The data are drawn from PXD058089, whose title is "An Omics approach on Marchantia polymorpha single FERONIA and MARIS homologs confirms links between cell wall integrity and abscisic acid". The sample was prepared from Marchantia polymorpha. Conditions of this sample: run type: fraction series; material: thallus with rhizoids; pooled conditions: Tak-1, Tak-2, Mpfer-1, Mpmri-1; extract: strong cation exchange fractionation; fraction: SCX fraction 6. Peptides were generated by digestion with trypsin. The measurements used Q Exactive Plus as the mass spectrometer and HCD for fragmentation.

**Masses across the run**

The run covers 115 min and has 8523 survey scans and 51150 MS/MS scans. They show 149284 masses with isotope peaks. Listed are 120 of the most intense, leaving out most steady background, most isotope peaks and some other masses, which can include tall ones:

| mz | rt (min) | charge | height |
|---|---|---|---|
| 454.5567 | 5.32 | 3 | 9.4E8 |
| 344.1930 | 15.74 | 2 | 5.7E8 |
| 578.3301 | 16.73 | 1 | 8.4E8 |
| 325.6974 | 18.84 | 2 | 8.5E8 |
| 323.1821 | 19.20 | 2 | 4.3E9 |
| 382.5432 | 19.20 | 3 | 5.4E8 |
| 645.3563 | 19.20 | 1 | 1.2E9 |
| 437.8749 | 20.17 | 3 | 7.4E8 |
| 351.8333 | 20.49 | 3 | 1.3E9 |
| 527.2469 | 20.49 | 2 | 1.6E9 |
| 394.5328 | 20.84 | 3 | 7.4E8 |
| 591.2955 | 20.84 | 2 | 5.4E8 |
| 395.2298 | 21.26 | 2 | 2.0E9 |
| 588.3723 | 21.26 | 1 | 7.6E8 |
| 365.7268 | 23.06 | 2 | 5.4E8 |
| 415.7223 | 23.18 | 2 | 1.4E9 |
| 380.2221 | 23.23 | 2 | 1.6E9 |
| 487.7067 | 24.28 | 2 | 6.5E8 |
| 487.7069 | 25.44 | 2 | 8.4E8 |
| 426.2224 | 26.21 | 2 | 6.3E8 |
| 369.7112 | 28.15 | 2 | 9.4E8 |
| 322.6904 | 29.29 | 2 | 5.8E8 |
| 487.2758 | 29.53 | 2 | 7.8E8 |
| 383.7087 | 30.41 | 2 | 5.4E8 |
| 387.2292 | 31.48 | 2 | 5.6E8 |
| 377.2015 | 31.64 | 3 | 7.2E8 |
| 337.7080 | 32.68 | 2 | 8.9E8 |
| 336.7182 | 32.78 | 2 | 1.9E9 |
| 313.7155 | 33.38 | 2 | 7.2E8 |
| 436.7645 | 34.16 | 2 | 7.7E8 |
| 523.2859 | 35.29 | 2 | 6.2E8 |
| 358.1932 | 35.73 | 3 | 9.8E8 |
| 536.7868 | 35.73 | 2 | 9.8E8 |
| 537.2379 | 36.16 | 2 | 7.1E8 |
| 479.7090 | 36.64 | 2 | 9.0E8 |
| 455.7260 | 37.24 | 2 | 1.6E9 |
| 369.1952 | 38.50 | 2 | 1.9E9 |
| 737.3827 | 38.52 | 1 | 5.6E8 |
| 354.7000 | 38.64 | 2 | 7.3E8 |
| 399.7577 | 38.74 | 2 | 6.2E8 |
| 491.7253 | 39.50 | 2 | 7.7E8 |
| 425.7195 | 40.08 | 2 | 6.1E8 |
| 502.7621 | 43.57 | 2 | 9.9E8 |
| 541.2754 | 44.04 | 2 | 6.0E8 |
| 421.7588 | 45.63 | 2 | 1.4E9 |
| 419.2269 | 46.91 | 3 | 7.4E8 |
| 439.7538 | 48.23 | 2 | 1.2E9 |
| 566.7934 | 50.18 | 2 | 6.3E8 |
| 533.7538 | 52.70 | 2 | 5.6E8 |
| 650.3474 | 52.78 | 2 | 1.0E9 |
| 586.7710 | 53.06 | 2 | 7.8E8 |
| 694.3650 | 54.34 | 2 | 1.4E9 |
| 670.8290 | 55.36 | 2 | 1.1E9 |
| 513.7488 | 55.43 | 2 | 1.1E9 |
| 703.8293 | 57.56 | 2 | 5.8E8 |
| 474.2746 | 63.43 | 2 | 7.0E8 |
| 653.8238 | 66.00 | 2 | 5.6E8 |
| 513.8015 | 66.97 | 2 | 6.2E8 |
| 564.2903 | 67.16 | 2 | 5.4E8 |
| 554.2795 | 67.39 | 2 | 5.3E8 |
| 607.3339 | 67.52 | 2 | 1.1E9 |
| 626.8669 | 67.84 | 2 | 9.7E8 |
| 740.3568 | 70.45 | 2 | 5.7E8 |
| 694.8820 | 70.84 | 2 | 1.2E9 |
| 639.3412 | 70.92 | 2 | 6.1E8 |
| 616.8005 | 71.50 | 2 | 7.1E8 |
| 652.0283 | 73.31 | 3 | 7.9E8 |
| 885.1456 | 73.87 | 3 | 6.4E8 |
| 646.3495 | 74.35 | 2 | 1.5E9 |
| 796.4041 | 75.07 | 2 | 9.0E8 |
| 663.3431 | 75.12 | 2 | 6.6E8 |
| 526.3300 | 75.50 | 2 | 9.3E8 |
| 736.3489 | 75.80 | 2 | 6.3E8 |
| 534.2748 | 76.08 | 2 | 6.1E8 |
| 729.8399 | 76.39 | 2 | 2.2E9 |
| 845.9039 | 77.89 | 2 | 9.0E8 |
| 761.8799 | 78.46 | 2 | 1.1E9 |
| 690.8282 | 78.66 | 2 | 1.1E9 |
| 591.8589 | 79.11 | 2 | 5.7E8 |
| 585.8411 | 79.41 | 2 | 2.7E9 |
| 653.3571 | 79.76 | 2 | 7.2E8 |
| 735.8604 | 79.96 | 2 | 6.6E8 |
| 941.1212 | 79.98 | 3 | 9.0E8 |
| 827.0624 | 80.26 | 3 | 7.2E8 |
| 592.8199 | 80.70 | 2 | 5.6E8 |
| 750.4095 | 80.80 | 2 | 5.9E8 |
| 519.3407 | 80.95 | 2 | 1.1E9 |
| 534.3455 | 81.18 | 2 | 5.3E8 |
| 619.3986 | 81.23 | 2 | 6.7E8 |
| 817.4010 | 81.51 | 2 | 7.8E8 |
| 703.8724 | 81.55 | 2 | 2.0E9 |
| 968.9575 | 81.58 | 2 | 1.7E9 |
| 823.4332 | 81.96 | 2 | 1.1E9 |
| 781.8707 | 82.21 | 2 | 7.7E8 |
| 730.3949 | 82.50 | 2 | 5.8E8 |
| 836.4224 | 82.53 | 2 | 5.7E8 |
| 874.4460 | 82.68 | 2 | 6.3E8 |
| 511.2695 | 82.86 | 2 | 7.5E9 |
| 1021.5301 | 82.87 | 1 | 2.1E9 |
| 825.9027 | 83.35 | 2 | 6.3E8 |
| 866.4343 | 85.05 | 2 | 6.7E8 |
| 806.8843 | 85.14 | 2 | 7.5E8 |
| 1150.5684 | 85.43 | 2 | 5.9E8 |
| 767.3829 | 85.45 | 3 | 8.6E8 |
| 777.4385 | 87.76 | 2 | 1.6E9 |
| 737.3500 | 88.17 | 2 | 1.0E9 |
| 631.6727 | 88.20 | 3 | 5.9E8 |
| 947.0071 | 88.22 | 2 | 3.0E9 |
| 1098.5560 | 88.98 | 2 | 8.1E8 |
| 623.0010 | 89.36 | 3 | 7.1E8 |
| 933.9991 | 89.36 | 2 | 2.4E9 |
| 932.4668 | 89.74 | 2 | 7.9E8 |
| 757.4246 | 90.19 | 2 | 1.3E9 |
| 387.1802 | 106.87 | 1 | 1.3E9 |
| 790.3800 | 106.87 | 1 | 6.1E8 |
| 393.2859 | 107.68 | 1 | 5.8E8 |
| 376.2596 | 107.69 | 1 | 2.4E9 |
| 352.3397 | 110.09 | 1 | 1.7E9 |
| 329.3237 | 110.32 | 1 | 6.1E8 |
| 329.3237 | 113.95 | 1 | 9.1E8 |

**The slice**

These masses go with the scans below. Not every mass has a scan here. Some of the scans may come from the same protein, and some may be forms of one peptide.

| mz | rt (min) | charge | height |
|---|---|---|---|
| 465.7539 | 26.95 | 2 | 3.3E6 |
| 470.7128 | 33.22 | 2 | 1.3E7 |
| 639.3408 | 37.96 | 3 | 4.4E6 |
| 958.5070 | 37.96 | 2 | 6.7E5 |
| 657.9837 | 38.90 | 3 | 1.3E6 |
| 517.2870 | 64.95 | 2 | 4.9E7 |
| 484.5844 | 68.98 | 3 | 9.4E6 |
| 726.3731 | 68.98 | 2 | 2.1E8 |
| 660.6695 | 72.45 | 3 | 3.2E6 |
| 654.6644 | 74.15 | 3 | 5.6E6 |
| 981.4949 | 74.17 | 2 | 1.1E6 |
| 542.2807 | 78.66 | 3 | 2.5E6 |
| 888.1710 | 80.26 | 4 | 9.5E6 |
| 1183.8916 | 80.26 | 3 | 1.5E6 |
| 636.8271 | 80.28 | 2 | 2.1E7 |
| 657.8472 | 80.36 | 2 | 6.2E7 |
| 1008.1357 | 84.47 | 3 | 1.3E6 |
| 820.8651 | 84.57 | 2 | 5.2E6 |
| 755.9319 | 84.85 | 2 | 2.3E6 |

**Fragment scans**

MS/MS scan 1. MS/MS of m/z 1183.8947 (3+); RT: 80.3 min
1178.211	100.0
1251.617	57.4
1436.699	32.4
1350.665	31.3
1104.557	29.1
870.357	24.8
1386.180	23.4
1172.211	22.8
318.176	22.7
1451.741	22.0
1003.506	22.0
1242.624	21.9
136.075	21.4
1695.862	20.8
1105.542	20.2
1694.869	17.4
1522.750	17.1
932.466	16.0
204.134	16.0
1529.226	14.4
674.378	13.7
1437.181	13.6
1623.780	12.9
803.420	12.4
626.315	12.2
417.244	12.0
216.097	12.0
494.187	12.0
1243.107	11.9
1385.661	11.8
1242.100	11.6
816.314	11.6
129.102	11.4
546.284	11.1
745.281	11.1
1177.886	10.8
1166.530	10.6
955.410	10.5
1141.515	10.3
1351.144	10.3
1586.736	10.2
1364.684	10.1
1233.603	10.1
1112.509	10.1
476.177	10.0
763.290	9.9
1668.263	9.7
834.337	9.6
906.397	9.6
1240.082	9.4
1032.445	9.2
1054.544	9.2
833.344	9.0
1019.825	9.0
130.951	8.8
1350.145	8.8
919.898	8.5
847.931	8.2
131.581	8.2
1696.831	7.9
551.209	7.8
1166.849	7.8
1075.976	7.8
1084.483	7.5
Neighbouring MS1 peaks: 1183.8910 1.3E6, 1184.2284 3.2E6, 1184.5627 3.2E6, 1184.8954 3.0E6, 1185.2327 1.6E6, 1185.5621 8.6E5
Peptide candidates:
  QSYDGQTASEGGFDKNAVATASIFTAEEKEVNGK 0.99
Peak annotations:
129.102,y1-H2O
136.075,immonium Y
204.134,y2
216.097,b2
318.176,y3
417.244,y4
476.177,b4-H2O
494.187,b4
546.284,y5
551.209,b5
626.315,y11++
674.378,y6
763.290,b7-NH3
803.420,y7
833.344,b8-H2O
834.337,b8-NH3
847.931,y16++
870.357,b17-NH3++
919.898,b18-NH3++
932.466,y8
955.410,b19-NH3++
1003.506,y9
1084.483,b22-H2O++
1104.557,y10
1141.515,b23-NH3++
1177.886,p-H2O+++
1178.211,p-NH3+++
1233.603,y11-H2O
1242.100,y24++
1251.617,y11
1350.145,y26++
1364.684,y12
1385.661,y27++
1451.741,y13
1522.750,y14
1694.869,y16
1695.862,y16 isotope

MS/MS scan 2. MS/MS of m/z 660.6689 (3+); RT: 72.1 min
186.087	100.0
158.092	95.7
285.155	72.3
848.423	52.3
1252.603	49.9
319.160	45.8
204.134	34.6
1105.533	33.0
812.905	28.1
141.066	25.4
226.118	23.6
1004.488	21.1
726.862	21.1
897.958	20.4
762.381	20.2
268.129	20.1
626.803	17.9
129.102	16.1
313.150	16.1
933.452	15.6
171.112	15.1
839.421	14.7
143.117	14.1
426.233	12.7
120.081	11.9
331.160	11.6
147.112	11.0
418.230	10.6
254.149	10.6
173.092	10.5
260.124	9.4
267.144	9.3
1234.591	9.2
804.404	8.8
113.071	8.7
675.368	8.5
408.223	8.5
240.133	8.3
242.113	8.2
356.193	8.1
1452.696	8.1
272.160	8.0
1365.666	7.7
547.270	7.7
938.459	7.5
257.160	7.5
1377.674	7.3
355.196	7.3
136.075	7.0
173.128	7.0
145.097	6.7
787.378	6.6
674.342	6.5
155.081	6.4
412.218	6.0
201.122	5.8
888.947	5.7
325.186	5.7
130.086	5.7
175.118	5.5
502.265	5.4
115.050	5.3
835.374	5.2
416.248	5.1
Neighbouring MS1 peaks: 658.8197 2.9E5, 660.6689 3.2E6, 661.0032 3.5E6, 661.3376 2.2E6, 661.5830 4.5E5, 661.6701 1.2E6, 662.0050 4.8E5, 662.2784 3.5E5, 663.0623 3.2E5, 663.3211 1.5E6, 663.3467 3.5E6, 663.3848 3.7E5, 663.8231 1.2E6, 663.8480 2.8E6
Peptide candidates:
  NAVATASIFTAEEKEVN[+0.9840]GK 0.99
Peak annotations:
120.081,immonium F
129.102,y1-H2O
130.086,y1-NH3
143.117,internal AV-CO
145.097,internal AT-CO
147.112,y1
155.081,internal AT-H2O
158.092,a2
171.112,internal AV
173.092,internal AT
173.128,internal SI-CO
186.087,b2
201.122,internal SI
204.134,y2
242.113,internal TAS-H2O
254.149,internal VAT-H2O
257.160,a3
260.124,internal TAS
267.144,b3-H2O
268.129,b3-NH3
272.160,internal VAT
285.155,b3
319.160,y3
331.160,internal ATAS
356.193,b4
418.230,y4
547.270,y5
626.803,y11++
674.342,y12-H2O++
675.368,y6
726.862,y13++
762.381,y14++
787.378,y7-NH3
804.404,y7
812.905,y15++
839.421,y16-H2O++
848.423,y16++
897.958,y17++
933.452,y8
1004.488,y9
1105.533,y10
1234.591,y11-H2O
1252.603,y11

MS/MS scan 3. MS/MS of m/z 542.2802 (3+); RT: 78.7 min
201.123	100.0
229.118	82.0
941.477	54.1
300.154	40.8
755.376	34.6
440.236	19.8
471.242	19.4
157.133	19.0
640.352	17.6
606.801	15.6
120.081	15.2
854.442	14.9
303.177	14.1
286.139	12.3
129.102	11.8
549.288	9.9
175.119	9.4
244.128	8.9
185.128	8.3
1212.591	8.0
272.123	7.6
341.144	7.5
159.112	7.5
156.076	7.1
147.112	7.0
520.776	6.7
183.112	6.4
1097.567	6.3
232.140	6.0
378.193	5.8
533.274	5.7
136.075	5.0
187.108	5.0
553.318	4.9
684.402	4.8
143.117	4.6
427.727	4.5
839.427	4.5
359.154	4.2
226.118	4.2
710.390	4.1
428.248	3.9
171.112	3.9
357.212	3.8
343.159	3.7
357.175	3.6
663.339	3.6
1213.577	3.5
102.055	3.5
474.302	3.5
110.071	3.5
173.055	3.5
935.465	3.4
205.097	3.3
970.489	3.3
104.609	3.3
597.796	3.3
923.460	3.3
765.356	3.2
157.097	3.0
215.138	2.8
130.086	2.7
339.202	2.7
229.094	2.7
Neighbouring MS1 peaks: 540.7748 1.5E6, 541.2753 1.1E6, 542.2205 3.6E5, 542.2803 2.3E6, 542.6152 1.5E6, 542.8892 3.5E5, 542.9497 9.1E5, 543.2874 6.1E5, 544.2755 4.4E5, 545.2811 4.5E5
Peptide candidates:
  DLAIDGVSVDSIHAGR 0.99
Peak annotations:
110.071,immonium H
129.102,internal GV-CO
157.097,internal GV
157.133,internal LA-CO
159.112,internal VS-CO
173.055,internal DG
175.119,y1
185.128,internal LA
187.108,internal VS
201.123,a2
226.118,internal GVS-H2O
229.118,b2
232.140,y2
244.128,internal GVS
272.123,internal DGV
286.139,internal IDG
300.154,b3
303.177,y3
357.175,internal AIDG
359.154,internal DGVS
378.193,y7++
427.727,y8++
440.236,y4
471.242,y9++
520.776,y10++
549.288,y11++
553.318,y5
597.796,y12-H2O++
606.801,y12++
640.352,y6
663.339,y13++
755.376,y7
854.442,y8
923.460,y9-H2O
941.477,y9
1097.567,y11
1212.591,y12

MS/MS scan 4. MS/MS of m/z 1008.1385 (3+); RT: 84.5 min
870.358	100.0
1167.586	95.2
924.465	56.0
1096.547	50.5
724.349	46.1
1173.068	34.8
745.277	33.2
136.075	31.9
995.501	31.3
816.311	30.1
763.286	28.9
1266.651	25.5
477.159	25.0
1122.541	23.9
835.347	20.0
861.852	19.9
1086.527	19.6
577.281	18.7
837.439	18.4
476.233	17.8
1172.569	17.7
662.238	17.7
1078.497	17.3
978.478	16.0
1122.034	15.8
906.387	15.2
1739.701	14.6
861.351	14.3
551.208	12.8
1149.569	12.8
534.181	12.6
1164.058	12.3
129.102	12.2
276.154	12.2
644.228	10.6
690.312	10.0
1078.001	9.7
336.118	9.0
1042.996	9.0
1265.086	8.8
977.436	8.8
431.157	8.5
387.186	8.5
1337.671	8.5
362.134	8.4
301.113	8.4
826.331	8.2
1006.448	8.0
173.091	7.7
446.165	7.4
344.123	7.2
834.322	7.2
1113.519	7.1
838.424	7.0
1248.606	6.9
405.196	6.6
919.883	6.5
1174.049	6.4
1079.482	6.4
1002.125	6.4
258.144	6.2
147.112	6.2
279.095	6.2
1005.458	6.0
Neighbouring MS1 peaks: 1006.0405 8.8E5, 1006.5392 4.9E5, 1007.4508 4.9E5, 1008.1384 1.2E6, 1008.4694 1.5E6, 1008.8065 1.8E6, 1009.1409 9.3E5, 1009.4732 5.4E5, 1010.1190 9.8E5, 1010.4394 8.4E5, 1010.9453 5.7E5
Relative to scan 1, the neutral mass is about 527.27 Da lighter. Shared peaks include that scan's b5. Shifted by that mass: scan 1's y6 to 147.112 (y1 here), y7 to 276.154 (y2 here), y8 to 405.196 (y3 here), y9 to 476.233 (y4 here), y10 to 577.281 (y5 here).
Peptide candidates:
  QSYDGQTASEGGFDKNAVATASIFTAEEK 0.99
Peak annotations:
129.102,y1-H2O
136.075,immonium Y
147.112,y1
173.091,internal TA
258.144,y2-H2O
276.154,y2
279.095,internal YD
301.113,internal DGQ
336.118,internal YDG
362.134,b3-NH3
387.186,y3-H2O
405.196,y3
476.233,y4
477.159,b4-NH3
534.181,b5-NH3
551.208,b5
577.281,y5
662.238,b6-NH3
724.349,y6
763.286,b7-NH3
834.322,b8-NH3
837.439,y7
870.358,b17-NH3++
919.883,b18-NH3++
924.465,y8
978.478,y19++
995.501,y9
1002.125,p-H2O+++
1042.996,y20++
1078.001,y21-NH3++
1078.497,y21-NH3++ isotope
1086.527,y21++
1096.547,y10
1113.519,y22-NH3++
1122.034,y22++
1122.541,y22++ isotope
1149.569,y11-H2O
1164.058,y23-NH3++
1167.586,y11
1172.569,y23++
1173.068,y23++ isotope
1266.651,y12
1739.701,b17-NH3

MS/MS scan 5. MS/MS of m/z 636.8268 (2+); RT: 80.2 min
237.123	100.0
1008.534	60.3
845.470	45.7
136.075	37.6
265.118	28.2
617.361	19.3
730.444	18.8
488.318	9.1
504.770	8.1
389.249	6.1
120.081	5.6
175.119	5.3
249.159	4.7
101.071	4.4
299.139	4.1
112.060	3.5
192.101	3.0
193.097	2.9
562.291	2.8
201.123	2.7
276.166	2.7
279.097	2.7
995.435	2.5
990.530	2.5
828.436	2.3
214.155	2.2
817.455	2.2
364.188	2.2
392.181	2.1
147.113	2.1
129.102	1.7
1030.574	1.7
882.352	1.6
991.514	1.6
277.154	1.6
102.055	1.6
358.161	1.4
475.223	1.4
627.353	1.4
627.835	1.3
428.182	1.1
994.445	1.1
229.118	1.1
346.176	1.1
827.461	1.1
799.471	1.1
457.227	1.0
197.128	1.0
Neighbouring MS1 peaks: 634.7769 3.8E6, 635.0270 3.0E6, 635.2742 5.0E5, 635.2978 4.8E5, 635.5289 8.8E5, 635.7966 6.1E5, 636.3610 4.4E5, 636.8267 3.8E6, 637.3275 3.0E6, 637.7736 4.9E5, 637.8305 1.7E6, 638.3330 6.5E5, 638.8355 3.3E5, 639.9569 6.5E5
Peptide candidates:
  TYYN[+0.9840]LEVLTR 0.99
Peak annotations:
102.055,immonium E
136.075,immonium Y
175.119,y1
201.123,internal N[+0.9840]L-CO
229.118,internal N[+0.9840]L
237.123,a2
265.118,b2
276.166,y2
279.097,internal YN[+0.9840]
358.161,internal N[+0.9840]LE
389.249,y3
392.181,internal YN[+0.9840]L
428.182,b3
457.227,internal N[+0.9840]LEV
488.318,y4
504.770,y8++
617.361,y5
730.444,y6
827.461,y7-H2O
828.436,y7-NH3
845.470,y7
990.530,y8-H2O
991.514,y8-NH3
1008.534,y8

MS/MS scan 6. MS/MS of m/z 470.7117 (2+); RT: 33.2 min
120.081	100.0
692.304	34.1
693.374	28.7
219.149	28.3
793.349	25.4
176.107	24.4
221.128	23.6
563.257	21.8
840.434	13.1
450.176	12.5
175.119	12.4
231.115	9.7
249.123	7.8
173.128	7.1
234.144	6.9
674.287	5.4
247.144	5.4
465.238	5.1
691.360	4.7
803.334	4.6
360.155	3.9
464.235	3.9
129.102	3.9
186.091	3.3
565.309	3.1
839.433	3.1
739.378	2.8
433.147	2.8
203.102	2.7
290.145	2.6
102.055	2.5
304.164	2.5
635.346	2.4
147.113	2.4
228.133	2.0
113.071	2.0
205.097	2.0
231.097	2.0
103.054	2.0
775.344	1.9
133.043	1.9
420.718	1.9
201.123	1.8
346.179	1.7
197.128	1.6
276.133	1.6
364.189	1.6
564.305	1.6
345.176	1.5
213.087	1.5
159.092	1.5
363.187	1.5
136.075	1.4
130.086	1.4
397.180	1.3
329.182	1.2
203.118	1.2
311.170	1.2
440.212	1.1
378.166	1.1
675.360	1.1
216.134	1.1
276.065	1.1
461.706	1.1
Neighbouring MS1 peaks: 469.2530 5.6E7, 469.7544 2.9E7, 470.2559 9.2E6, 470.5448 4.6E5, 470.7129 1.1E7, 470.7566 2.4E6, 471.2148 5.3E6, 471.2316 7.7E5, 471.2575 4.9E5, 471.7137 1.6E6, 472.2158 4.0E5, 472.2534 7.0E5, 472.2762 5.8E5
Peptide candidates:
  FTELC[+57.0215]DR 0.99
Peak annotations:
102.055,immonium E
120.081,immonium F
133.043,immonium C(cam)
175.119,y1
203.102,internal TE-CO
213.087,internal TE-H2O
221.128,a2
231.097,internal TE
231.115,b2-H2O
249.123,b2
276.065,internal C[+57.0215]D
290.145,y2
360.155,b3-H2O
378.166,b3
397.180,y6++
433.147,y3-NH3
450.176,y3
461.706,p-H2O++
563.257,y4
674.287,y5-H2O
692.304,y5
775.344,y6-H2O
793.349,y6
Probably mixed in: VFGAVTESK, 2+, precursor 469.25. Ions: y1 147.113, y2 234.144, b2 247.144, b3 304.164, y3 363.187, y4 464.235, y7 691.360

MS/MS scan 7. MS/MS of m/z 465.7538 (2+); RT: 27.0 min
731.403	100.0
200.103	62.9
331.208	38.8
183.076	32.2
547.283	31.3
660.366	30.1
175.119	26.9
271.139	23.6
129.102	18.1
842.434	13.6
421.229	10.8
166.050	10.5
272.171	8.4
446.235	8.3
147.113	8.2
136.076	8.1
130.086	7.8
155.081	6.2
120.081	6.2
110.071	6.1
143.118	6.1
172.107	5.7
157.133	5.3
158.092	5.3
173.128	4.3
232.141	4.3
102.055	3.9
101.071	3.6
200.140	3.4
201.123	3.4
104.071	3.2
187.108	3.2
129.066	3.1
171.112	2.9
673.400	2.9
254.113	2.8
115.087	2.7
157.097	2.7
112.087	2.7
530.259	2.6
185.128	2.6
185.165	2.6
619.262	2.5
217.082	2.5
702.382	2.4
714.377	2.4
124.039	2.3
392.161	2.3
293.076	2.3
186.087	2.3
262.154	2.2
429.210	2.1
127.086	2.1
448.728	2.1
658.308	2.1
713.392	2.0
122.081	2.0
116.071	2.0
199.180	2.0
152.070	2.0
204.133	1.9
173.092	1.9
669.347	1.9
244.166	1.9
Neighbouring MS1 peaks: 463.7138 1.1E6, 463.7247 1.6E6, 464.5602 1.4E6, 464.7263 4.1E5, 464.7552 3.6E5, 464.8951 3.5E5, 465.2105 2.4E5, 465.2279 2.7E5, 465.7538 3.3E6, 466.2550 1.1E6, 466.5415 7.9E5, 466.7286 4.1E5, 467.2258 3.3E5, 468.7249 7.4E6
Peptide candidates:
  AQALTDGVR 0.99
Peak annotations:
101.071,immonium Q
112.087,immonium R-NH3
129.102,internal GV-CO
157.097,internal GV
157.133,internal AL-CO
158.092,y1-NH3
172.107,a2
175.119,y1
183.076,b2-NH3
185.128,internal AL
200.103,b2
217.082,internal TD
254.113,b3-NH3
271.139,b3
331.208,y3
421.229,y8-H2O++
429.210,y4-NH3
446.235,y4
530.259,y5-NH3
547.283,y5
660.366,y6
713.392,y7-H2O
714.377,y7-NH3
731.403,y7
842.434,y8-NH3

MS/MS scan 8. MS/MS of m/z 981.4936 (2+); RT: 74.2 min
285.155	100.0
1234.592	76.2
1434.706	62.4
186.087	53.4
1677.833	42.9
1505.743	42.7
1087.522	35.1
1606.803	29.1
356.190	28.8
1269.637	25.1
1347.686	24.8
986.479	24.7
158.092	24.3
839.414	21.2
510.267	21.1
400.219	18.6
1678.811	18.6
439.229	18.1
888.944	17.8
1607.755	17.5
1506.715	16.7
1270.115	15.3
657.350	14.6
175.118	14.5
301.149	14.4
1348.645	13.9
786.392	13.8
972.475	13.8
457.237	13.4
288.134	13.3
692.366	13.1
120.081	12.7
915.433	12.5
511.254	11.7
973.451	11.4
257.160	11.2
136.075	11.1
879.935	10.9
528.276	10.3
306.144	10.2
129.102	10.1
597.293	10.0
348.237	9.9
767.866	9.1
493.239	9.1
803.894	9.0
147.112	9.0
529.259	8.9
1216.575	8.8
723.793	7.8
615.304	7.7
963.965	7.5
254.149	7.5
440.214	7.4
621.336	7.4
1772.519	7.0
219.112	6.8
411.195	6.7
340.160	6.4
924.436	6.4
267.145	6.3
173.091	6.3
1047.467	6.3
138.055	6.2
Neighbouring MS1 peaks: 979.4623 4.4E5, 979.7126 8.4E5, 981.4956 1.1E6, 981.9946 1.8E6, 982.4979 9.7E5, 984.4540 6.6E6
Against scan 2, the neutral mass is about 18.01 Da lighter. Shared peaks include that scan's b2, b3, b4 and y1. Moved by the same mass: scan 2's y3 to 301.149, y4 to 400.219, y5 to 529.259, y6 to 657.350, y7 to 786.392.
Peptide candidates:
  NAVATASIFTAEEKEVN[-17.0265]GK 0.75
Peak annotations:
120.081,immonium F
129.102,y1-H2O
147.112,y1
158.092,a2
173.091,internal AT
186.087,b2
257.160,a3
267.145,b3-H2O
285.155,b3
301.149,y3
356.190,b4
400.219,y4
439.229,b5-H2O
440.214,b5-NH3
457.237,b5
510.267,b6-H2O
511.254,b6-NH3
528.276,b6
529.259,y5
597.293,b7-H2O
615.304,b7
657.350,y6
786.392,y7
803.894,y15++
839.414,y16++
879.935,b17++
888.944,y17++
915.433,y8
972.475,p-H2O++
986.479,y9
1087.522,y10
1216.575,y11-H2O
1234.592,y11
1347.686,y12
1434.706,y13
1505.743,y14
1606.803,y15
1677.833,y16

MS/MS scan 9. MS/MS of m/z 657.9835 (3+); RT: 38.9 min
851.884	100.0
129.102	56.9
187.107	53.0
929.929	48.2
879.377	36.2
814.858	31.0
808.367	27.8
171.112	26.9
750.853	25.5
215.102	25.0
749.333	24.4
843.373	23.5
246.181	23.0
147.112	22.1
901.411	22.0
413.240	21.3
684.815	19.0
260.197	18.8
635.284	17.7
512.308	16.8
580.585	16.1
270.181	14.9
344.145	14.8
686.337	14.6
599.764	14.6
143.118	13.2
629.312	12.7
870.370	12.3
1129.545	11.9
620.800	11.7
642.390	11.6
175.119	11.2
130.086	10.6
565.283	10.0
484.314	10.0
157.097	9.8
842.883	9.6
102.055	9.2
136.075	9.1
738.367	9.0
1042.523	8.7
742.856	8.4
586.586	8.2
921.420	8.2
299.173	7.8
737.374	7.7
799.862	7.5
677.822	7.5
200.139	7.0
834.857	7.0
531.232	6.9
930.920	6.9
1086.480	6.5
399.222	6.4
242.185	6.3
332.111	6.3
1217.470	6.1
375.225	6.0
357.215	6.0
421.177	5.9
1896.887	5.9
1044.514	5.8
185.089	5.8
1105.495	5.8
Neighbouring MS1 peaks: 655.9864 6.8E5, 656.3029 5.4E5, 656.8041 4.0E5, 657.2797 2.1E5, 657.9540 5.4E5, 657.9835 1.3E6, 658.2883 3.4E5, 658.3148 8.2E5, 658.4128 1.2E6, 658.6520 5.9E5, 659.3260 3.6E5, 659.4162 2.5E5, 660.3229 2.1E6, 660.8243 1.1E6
Peptide candidates:
  LGVSDENQSNNGDRPEIK 0.99
Peak annotations:
102.055,immonium E
129.102,y1-H2O
130.086,y1-NH3
143.118,a2
147.112,y1
157.097,internal GV
171.112,b2
187.107,internal VS
242.185,a3
260.197,y2
270.181,b3
332.111,internal SDE
357.215,b4
565.283,y10++
620.800,y11-NH3++
629.312,y11++
642.390,y5
677.822,y12-NH3++
686.337,y12++
750.853,y13++
799.862,y14-NH3++
808.367,y14++
842.883,y15-H2O++
843.373,b8
851.884,y15++
901.411,y16++
921.420,y17-NH3++
929.929,y17++
1042.523,y9
1129.545,y10

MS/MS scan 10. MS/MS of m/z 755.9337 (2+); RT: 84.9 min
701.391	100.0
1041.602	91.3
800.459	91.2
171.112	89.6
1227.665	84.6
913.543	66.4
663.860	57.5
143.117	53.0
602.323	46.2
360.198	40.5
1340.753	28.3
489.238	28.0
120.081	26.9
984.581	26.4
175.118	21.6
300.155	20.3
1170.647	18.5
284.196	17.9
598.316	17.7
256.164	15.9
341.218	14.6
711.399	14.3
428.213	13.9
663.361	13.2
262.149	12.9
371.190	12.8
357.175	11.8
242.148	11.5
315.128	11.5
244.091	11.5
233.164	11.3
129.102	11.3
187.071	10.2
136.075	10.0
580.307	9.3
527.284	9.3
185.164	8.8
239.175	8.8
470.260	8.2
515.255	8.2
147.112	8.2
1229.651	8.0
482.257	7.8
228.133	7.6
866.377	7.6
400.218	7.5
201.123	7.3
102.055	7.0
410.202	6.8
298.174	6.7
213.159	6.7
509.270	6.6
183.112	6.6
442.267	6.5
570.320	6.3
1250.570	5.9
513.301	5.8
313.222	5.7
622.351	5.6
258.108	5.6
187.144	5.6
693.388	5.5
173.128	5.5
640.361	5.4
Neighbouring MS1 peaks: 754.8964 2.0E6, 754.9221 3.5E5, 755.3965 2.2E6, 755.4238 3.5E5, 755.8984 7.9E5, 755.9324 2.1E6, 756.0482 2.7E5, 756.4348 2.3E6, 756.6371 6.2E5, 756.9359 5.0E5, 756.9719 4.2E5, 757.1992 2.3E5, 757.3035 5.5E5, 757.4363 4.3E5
Peptide candidates:
  AVLGEGALVVLEGQR 0.99
Peak annotations:
102.055,immonium E
143.117,a2
171.112,b2
175.118,y1
185.164,internal VL-CO
187.071,internal GE
213.159,internal VL
242.148,internal GAL
244.091,internal GEG
258.108,internal EGA
284.196,b3
300.155,internal LGE
313.222,a4
315.128,internal EGQ
341.218,b4
357.175,internal LGEG
360.198,y3
371.190,internal EGAL
428.213,internal LEGQ
442.267,a5
470.260,b5
489.238,y4
509.270,b6-H2O
527.284,b6
570.320,a7
580.307,b7-H2O
598.316,b7
602.323,y5
693.388,b8-H2O
701.391,y6
711.399,b8
800.459,y7
913.543,y8
984.581,y9
1041.602,y10
1170.647,y11
1227.665,y12
1340.753,y13

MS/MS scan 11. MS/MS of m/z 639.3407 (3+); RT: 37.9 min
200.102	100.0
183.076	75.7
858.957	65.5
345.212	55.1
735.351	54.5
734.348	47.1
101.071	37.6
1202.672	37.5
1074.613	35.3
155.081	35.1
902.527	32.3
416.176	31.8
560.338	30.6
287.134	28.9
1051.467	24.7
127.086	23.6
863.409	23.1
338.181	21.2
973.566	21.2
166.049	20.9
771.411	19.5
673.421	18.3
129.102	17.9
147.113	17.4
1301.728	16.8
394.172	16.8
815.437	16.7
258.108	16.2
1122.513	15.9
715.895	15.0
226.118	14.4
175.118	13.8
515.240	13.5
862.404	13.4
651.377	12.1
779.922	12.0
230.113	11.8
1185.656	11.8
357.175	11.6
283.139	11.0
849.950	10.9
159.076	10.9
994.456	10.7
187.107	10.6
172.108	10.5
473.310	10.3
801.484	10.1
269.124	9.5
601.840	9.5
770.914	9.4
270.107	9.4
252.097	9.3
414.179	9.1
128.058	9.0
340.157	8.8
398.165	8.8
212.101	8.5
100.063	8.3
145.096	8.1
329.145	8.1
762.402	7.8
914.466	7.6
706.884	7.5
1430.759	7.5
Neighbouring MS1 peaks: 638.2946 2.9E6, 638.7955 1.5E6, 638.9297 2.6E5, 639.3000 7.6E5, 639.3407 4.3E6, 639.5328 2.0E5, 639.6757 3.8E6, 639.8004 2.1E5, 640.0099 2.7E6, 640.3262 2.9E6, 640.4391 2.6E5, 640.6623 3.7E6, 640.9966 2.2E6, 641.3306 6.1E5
Peptide candidates:
  AQSAQEVQTATQISKPTK 0.99
Peak annotations:
101.071,immonium Q
129.102,y1-H2O
147.113,y1
159.076,internal SA
172.108,a2
183.076,b2-NH3
200.102,b2
212.101,internal QT-H2O
230.113,internal QT
258.108,internal QE
269.124,b3-H2O
270.107,b3-NH3
287.134,b3
329.145,internal AQE
340.157,b4-H2O
345.212,y3
357.175,internal QEV
416.176,internal SAQE
473.310,y4
560.338,y5
601.840,y11++
651.377,y12++
673.421,y6
706.884,y13-H2O++
715.895,y13++
770.914,y14-H2O++
771.411,y14-NH3++
779.922,y14++
801.484,y7
815.437,y15++
849.950,y16-H2O++
858.957,y16++
902.527,y8
914.466,y17-NH3++
973.566,y9
1074.613,y10
1202.672,y11
1301.728,y12

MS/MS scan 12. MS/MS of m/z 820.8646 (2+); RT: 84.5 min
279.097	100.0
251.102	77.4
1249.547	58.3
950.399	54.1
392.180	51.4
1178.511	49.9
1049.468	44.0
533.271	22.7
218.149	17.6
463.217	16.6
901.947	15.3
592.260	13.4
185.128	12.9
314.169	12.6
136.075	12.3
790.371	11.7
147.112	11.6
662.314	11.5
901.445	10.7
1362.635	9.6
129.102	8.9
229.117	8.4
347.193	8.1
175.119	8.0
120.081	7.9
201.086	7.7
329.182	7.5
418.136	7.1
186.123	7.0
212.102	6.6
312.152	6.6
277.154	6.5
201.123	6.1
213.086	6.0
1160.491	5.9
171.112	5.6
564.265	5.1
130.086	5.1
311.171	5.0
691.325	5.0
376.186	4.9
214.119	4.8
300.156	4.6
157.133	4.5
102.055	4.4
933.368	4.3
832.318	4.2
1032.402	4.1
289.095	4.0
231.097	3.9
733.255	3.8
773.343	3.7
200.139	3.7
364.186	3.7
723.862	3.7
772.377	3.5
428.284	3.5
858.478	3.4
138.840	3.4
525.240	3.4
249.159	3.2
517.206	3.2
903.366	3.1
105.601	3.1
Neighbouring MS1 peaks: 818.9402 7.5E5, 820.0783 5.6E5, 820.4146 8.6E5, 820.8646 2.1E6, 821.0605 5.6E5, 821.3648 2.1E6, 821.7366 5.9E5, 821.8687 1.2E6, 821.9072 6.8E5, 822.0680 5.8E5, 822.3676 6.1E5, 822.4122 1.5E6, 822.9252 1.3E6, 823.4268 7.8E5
Peptide candidates:
  DYLAEVC[+57.0215]QEWEAK 0.99
Peak annotations:
102.055,immonium E
129.102,y1-H2O
130.086,y1-NH3
136.075,immonium Y
147.112,y1
157.133,internal LA-CO
185.128,internal LA
200.139,y2-H2O
201.086,internal AE
201.123,y2-NH3
218.149,y2
229.117,internal EV
249.159,internal YL-CO
251.102,a2
277.154,internal YL
279.097,b2
289.095,internal C[+57.0215]Q
300.156,internal AEV
314.169,internal LAE
329.182,y3-H2O
347.193,y3
364.186,a3
392.180,b3
418.136,internal C[+57.0215]QE
463.217,b4
517.206,internal EVC[+57.0215]Q
525.240,y8++
533.271,y4
564.265,a5
592.260,b5
662.314,y5
691.325,b6
773.343,y6-NH3
790.371,y6
933.368,y7-NH3
950.399,y7
1049.468,y8
1160.491,y9-H2O
1178.511,y9
1249.547,y10
1362.635,y11

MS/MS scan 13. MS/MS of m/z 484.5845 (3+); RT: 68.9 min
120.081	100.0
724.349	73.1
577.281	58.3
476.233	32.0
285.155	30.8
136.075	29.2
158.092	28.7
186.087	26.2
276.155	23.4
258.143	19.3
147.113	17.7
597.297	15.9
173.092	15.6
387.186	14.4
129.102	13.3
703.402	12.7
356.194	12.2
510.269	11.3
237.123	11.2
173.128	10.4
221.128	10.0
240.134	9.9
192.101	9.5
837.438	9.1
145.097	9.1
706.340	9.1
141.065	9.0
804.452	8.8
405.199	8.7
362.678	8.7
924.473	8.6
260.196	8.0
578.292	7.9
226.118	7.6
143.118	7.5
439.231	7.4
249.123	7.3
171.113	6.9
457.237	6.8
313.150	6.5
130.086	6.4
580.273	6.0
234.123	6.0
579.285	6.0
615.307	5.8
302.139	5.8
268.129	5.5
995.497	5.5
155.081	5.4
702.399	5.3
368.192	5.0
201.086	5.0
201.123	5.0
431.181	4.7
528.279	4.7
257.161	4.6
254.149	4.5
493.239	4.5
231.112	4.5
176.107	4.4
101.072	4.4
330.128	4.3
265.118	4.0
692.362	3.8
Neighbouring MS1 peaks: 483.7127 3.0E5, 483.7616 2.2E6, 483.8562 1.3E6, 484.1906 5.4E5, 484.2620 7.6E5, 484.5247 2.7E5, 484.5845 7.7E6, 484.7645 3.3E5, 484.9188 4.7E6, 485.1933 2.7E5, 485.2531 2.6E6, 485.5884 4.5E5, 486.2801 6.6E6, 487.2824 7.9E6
Against scan 4, this peptide measures about 1570.66 Da lighter. The peaks in common include scan 4's y2, y3, y4, y5, y6, y7, y8 and y9.
Peptide candidates:
  NAVATASIFTAEEK 0.99
Peak annotations:
120.081,immonium F
129.102,y1-H2O
130.086,y1-NH3
143.118,internal AV-CO
145.097,internal AT-CO
147.113,y1
155.081,internal AT-H2O
158.092,a2
171.113,internal AV
173.092,internal AT
173.128,internal SI-CO
186.087,b2
201.086,internal AE
201.123,internal SI
221.128,internal FT-CO
231.112,internal FT-H2O
249.123,internal FT
257.161,a3
258.143,y2-H2O
268.129,b3-NH3
276.155,y2
285.155,b3
330.128,internal AEE
356.194,b4
362.678,y6++
387.186,y3-H2O
405.199,y3
439.231,b5-H2O
457.237,b5
476.233,y4
510.269,b6-H2O
528.279,b6
577.281,y5
597.297,b7-H2O
615.307,b7
706.340,y6-H2O
724.349,y6
837.438,y7
924.473,y8
995.497,y9

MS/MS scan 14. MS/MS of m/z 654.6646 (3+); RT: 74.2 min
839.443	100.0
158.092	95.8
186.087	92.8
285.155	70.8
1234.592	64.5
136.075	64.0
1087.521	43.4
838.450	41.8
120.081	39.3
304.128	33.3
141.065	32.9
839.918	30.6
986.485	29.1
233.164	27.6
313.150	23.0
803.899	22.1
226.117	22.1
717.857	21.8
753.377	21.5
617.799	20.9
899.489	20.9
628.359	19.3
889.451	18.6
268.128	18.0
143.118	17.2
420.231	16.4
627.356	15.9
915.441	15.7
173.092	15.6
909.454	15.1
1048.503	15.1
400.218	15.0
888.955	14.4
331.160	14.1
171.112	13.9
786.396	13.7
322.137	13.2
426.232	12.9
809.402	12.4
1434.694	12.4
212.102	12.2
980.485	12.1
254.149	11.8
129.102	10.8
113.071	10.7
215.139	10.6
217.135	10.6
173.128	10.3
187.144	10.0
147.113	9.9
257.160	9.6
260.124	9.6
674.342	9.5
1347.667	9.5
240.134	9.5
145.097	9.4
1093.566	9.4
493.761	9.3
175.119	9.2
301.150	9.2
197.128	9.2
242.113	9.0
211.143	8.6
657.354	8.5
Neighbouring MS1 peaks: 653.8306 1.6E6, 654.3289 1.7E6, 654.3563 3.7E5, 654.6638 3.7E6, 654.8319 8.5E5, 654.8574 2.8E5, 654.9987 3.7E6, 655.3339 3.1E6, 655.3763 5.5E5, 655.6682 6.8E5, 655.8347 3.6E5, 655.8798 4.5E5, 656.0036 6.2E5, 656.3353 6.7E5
Compared with scan 2, the neutral mass is about 18.01 Da lighter. Recurring here: scan 2's b2, b3 and y1. Shifted by that mass: that scan's y3 to 301.150, y4 to 400.218, y6 to 657.354, y7 to 786.396, y8 to 915.441.
Peptide candidates:
  NAVATASIFTAEEKEVN[-17.0265]GK 0.70
Peak annotations:
120.081,immonium F
129.102,y1-H2O
143.118,internal AV-CO
145.097,internal AT-CO
147.113,y1
158.092,a2
171.112,internal AV
173.092,internal AT
186.087,b2
242.113,internal TAS-H2O
257.160,a3
260.124,internal TAS
268.128,b3-NH3
285.155,b3
301.150,y3
331.160,internal ATAS
400.218,y4
617.799,y11++
657.354,y6
674.342,y12++
717.857,y13++
753.377,y14++
786.396,y7
803.899,y15++
888.955,y17++
889.451,y17++ isotope
915.441,y8
986.485,y9
1087.521,y10
1234.592,y11
1347.667,y12

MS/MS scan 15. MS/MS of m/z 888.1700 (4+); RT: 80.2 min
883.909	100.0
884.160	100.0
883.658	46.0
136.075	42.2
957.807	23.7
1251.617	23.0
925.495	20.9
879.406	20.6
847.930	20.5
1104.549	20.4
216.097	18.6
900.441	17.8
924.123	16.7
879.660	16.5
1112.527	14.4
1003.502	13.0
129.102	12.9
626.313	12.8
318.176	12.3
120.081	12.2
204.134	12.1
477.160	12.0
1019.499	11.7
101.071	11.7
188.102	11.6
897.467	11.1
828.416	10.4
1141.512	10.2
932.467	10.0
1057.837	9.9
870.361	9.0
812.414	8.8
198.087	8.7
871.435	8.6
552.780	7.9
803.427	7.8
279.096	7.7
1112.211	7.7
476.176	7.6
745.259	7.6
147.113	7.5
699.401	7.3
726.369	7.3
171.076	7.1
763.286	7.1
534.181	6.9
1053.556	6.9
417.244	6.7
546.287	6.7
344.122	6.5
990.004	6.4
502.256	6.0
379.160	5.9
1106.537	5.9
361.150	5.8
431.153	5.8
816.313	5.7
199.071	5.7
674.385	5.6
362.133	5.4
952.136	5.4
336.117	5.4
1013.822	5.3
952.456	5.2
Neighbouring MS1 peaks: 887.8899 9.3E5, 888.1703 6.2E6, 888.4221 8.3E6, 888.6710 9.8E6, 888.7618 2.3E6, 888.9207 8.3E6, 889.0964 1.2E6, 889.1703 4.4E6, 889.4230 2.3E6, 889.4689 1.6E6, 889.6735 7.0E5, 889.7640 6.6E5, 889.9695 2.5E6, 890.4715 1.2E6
The same neutral mass as scan 1, at another charge and at about the same time. Recurring here: scan 1's y6, y7, y8, y9, y10, y11, y11++ and y16++.
Peptide candidates:
  QSYDGQTASEGGFDKNAVATASIFTAEEKEVNGK 0.99
Peak annotations:
101.071,a1
120.081,immonium F
129.102,y1-H2O
136.075,immonium Y
147.113,y1
188.102,a2
198.087,b2-H2O
199.071,b2-NH3
204.134,y2
216.097,b2
279.096,internal YD
318.176,y3
336.117,internal YDG
361.150,b3-H2O
362.133,b3-NH3
379.160,b3
417.244,y4
476.176,b4-H2O
477.160,b4-NH3
502.256,y9++
534.181,b5-NH3
546.287,y5
552.780,y10++
626.313,y11++
674.385,y6
726.369,y13++
763.286,b7-NH3
803.427,y7
812.414,y15++
828.416,y24+++
847.930,y16++
870.361,b17-NH3++
871.435,y25+++
883.658,p-H2O++++
883.909,p-NH3++++
884.160,p-NH3++++ isotope
897.467,y17++
900.441,y26+++
924.123,y27+++
932.467,y8
957.807,y28+++
990.004,y19++
1003.502,y9
1019.499,y30+++
1057.837,y31+++
1104.549,y10
1141.512,b23-NH3++
1251.617,y11

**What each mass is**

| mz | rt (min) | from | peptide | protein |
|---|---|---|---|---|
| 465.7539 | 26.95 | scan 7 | AQALTDGVR | DUF1731 domain-containing protein (A0A176WIY7) |
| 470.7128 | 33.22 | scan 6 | FTELC[+57.0215]DR | DUF1731 domain-containing protein (A0A176WIY7) |
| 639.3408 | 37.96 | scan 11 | AQSAQEVQTATQISKPTK | DUF1731 domain-containing protein (A0A176WIY7) |
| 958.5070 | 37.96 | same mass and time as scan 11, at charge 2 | AQSAQEVQTATQISKPTK | DUF1731 domain-containing protein (A0A176WIY7) |
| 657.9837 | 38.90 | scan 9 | LGVSDENQSNNGDRPEIK | RNA helicase (A0A176WBM6) |
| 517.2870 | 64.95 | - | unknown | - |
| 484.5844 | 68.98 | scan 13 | NAVATASIFTAEEK | 23 kDa subunit of oxygen evolving system of photosystem II (A0A176W9F6) |
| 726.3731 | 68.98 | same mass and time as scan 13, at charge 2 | NAVATASIFTAEEK | 23 kDa subunit of oxygen evolving system of photosystem II (A0A176W9F6) |
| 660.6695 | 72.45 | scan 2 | NAVATASIFTAEEKEVN[+0.9840]GK | 23 kDa subunit of oxygen evolving system of photosystem II (A0A176W9F6) |
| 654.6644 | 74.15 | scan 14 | NAVATASIFTAEEKEVN[-17.0265]GK (uncertain) | 23 kDa subunit of oxygen evolving system of photosystem II (A0A176W9F6), if the peptide is right |
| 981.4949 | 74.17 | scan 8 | NAVATASIFTAEEKEVN[-17.0265]GK (uncertain) | 23 kDa subunit of oxygen evolving system of photosystem II (A0A176W9F6), if the peptide is right |
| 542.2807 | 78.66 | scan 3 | DLAIDGVSVDSIHAGR | RNA helicase (A0A176WBM6) |
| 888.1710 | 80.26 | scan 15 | QSYDGQTASEGGFDKNAVATASIFTAEEKEVNGK | 23 kDa subunit of oxygen evolving system of photosystem II (A0A176W9F6) |
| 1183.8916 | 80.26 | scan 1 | QSYDGQTASEGGFDKNAVATASIFTAEEKEVNGK | 23 kDa subunit of oxygen evolving system of photosystem II (A0A176W9F6) |
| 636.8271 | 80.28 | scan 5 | TYYN[+0.9840]LEVLTR | 23 kDa subunit of oxygen evolving system of photosystem II (A0A176W9F6) |
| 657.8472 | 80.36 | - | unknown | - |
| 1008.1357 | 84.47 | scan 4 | QSYDGQTASEGGFDKNAVATASIFTAEEK | 23 kDa subunit of oxygen evolving system of photosystem II (A0A176W9F6) |
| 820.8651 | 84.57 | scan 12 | DYLAEVC[+57.0215]QEWEAK | DUF1731 domain-containing protein (A0A176WIY7) |
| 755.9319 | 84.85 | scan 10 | AVLGEGALVVLEGQR | DUF1731 domain-containing protein (A0A176WIY7) |

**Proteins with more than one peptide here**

- Scans 1, 2, 4, 5, 13 and 15: 5 peptides of 23 kDa subunit of oxygen evolving system of photosystem II (AXG93_509s1060, A0A176W9F6). These scans cover residues 312-355 of its 407 residues. Scans 8 and 14 may belong here too.
- Scans 3 and 9: 2 peptides of RNA helicase (AXG93_40s1050, A0A176WBM6). These scans cover residues 42-59 and 406-421 of its 545 residues.
- Scans 6, 7, 10, 11 and 12: 5 peptides of DUF1731 domain-containing protein (AXG93_786s1230, A0A176WIY7). These scans cover residues 85-102, 243-264, 338-344 and 364-378 of its 405 residues.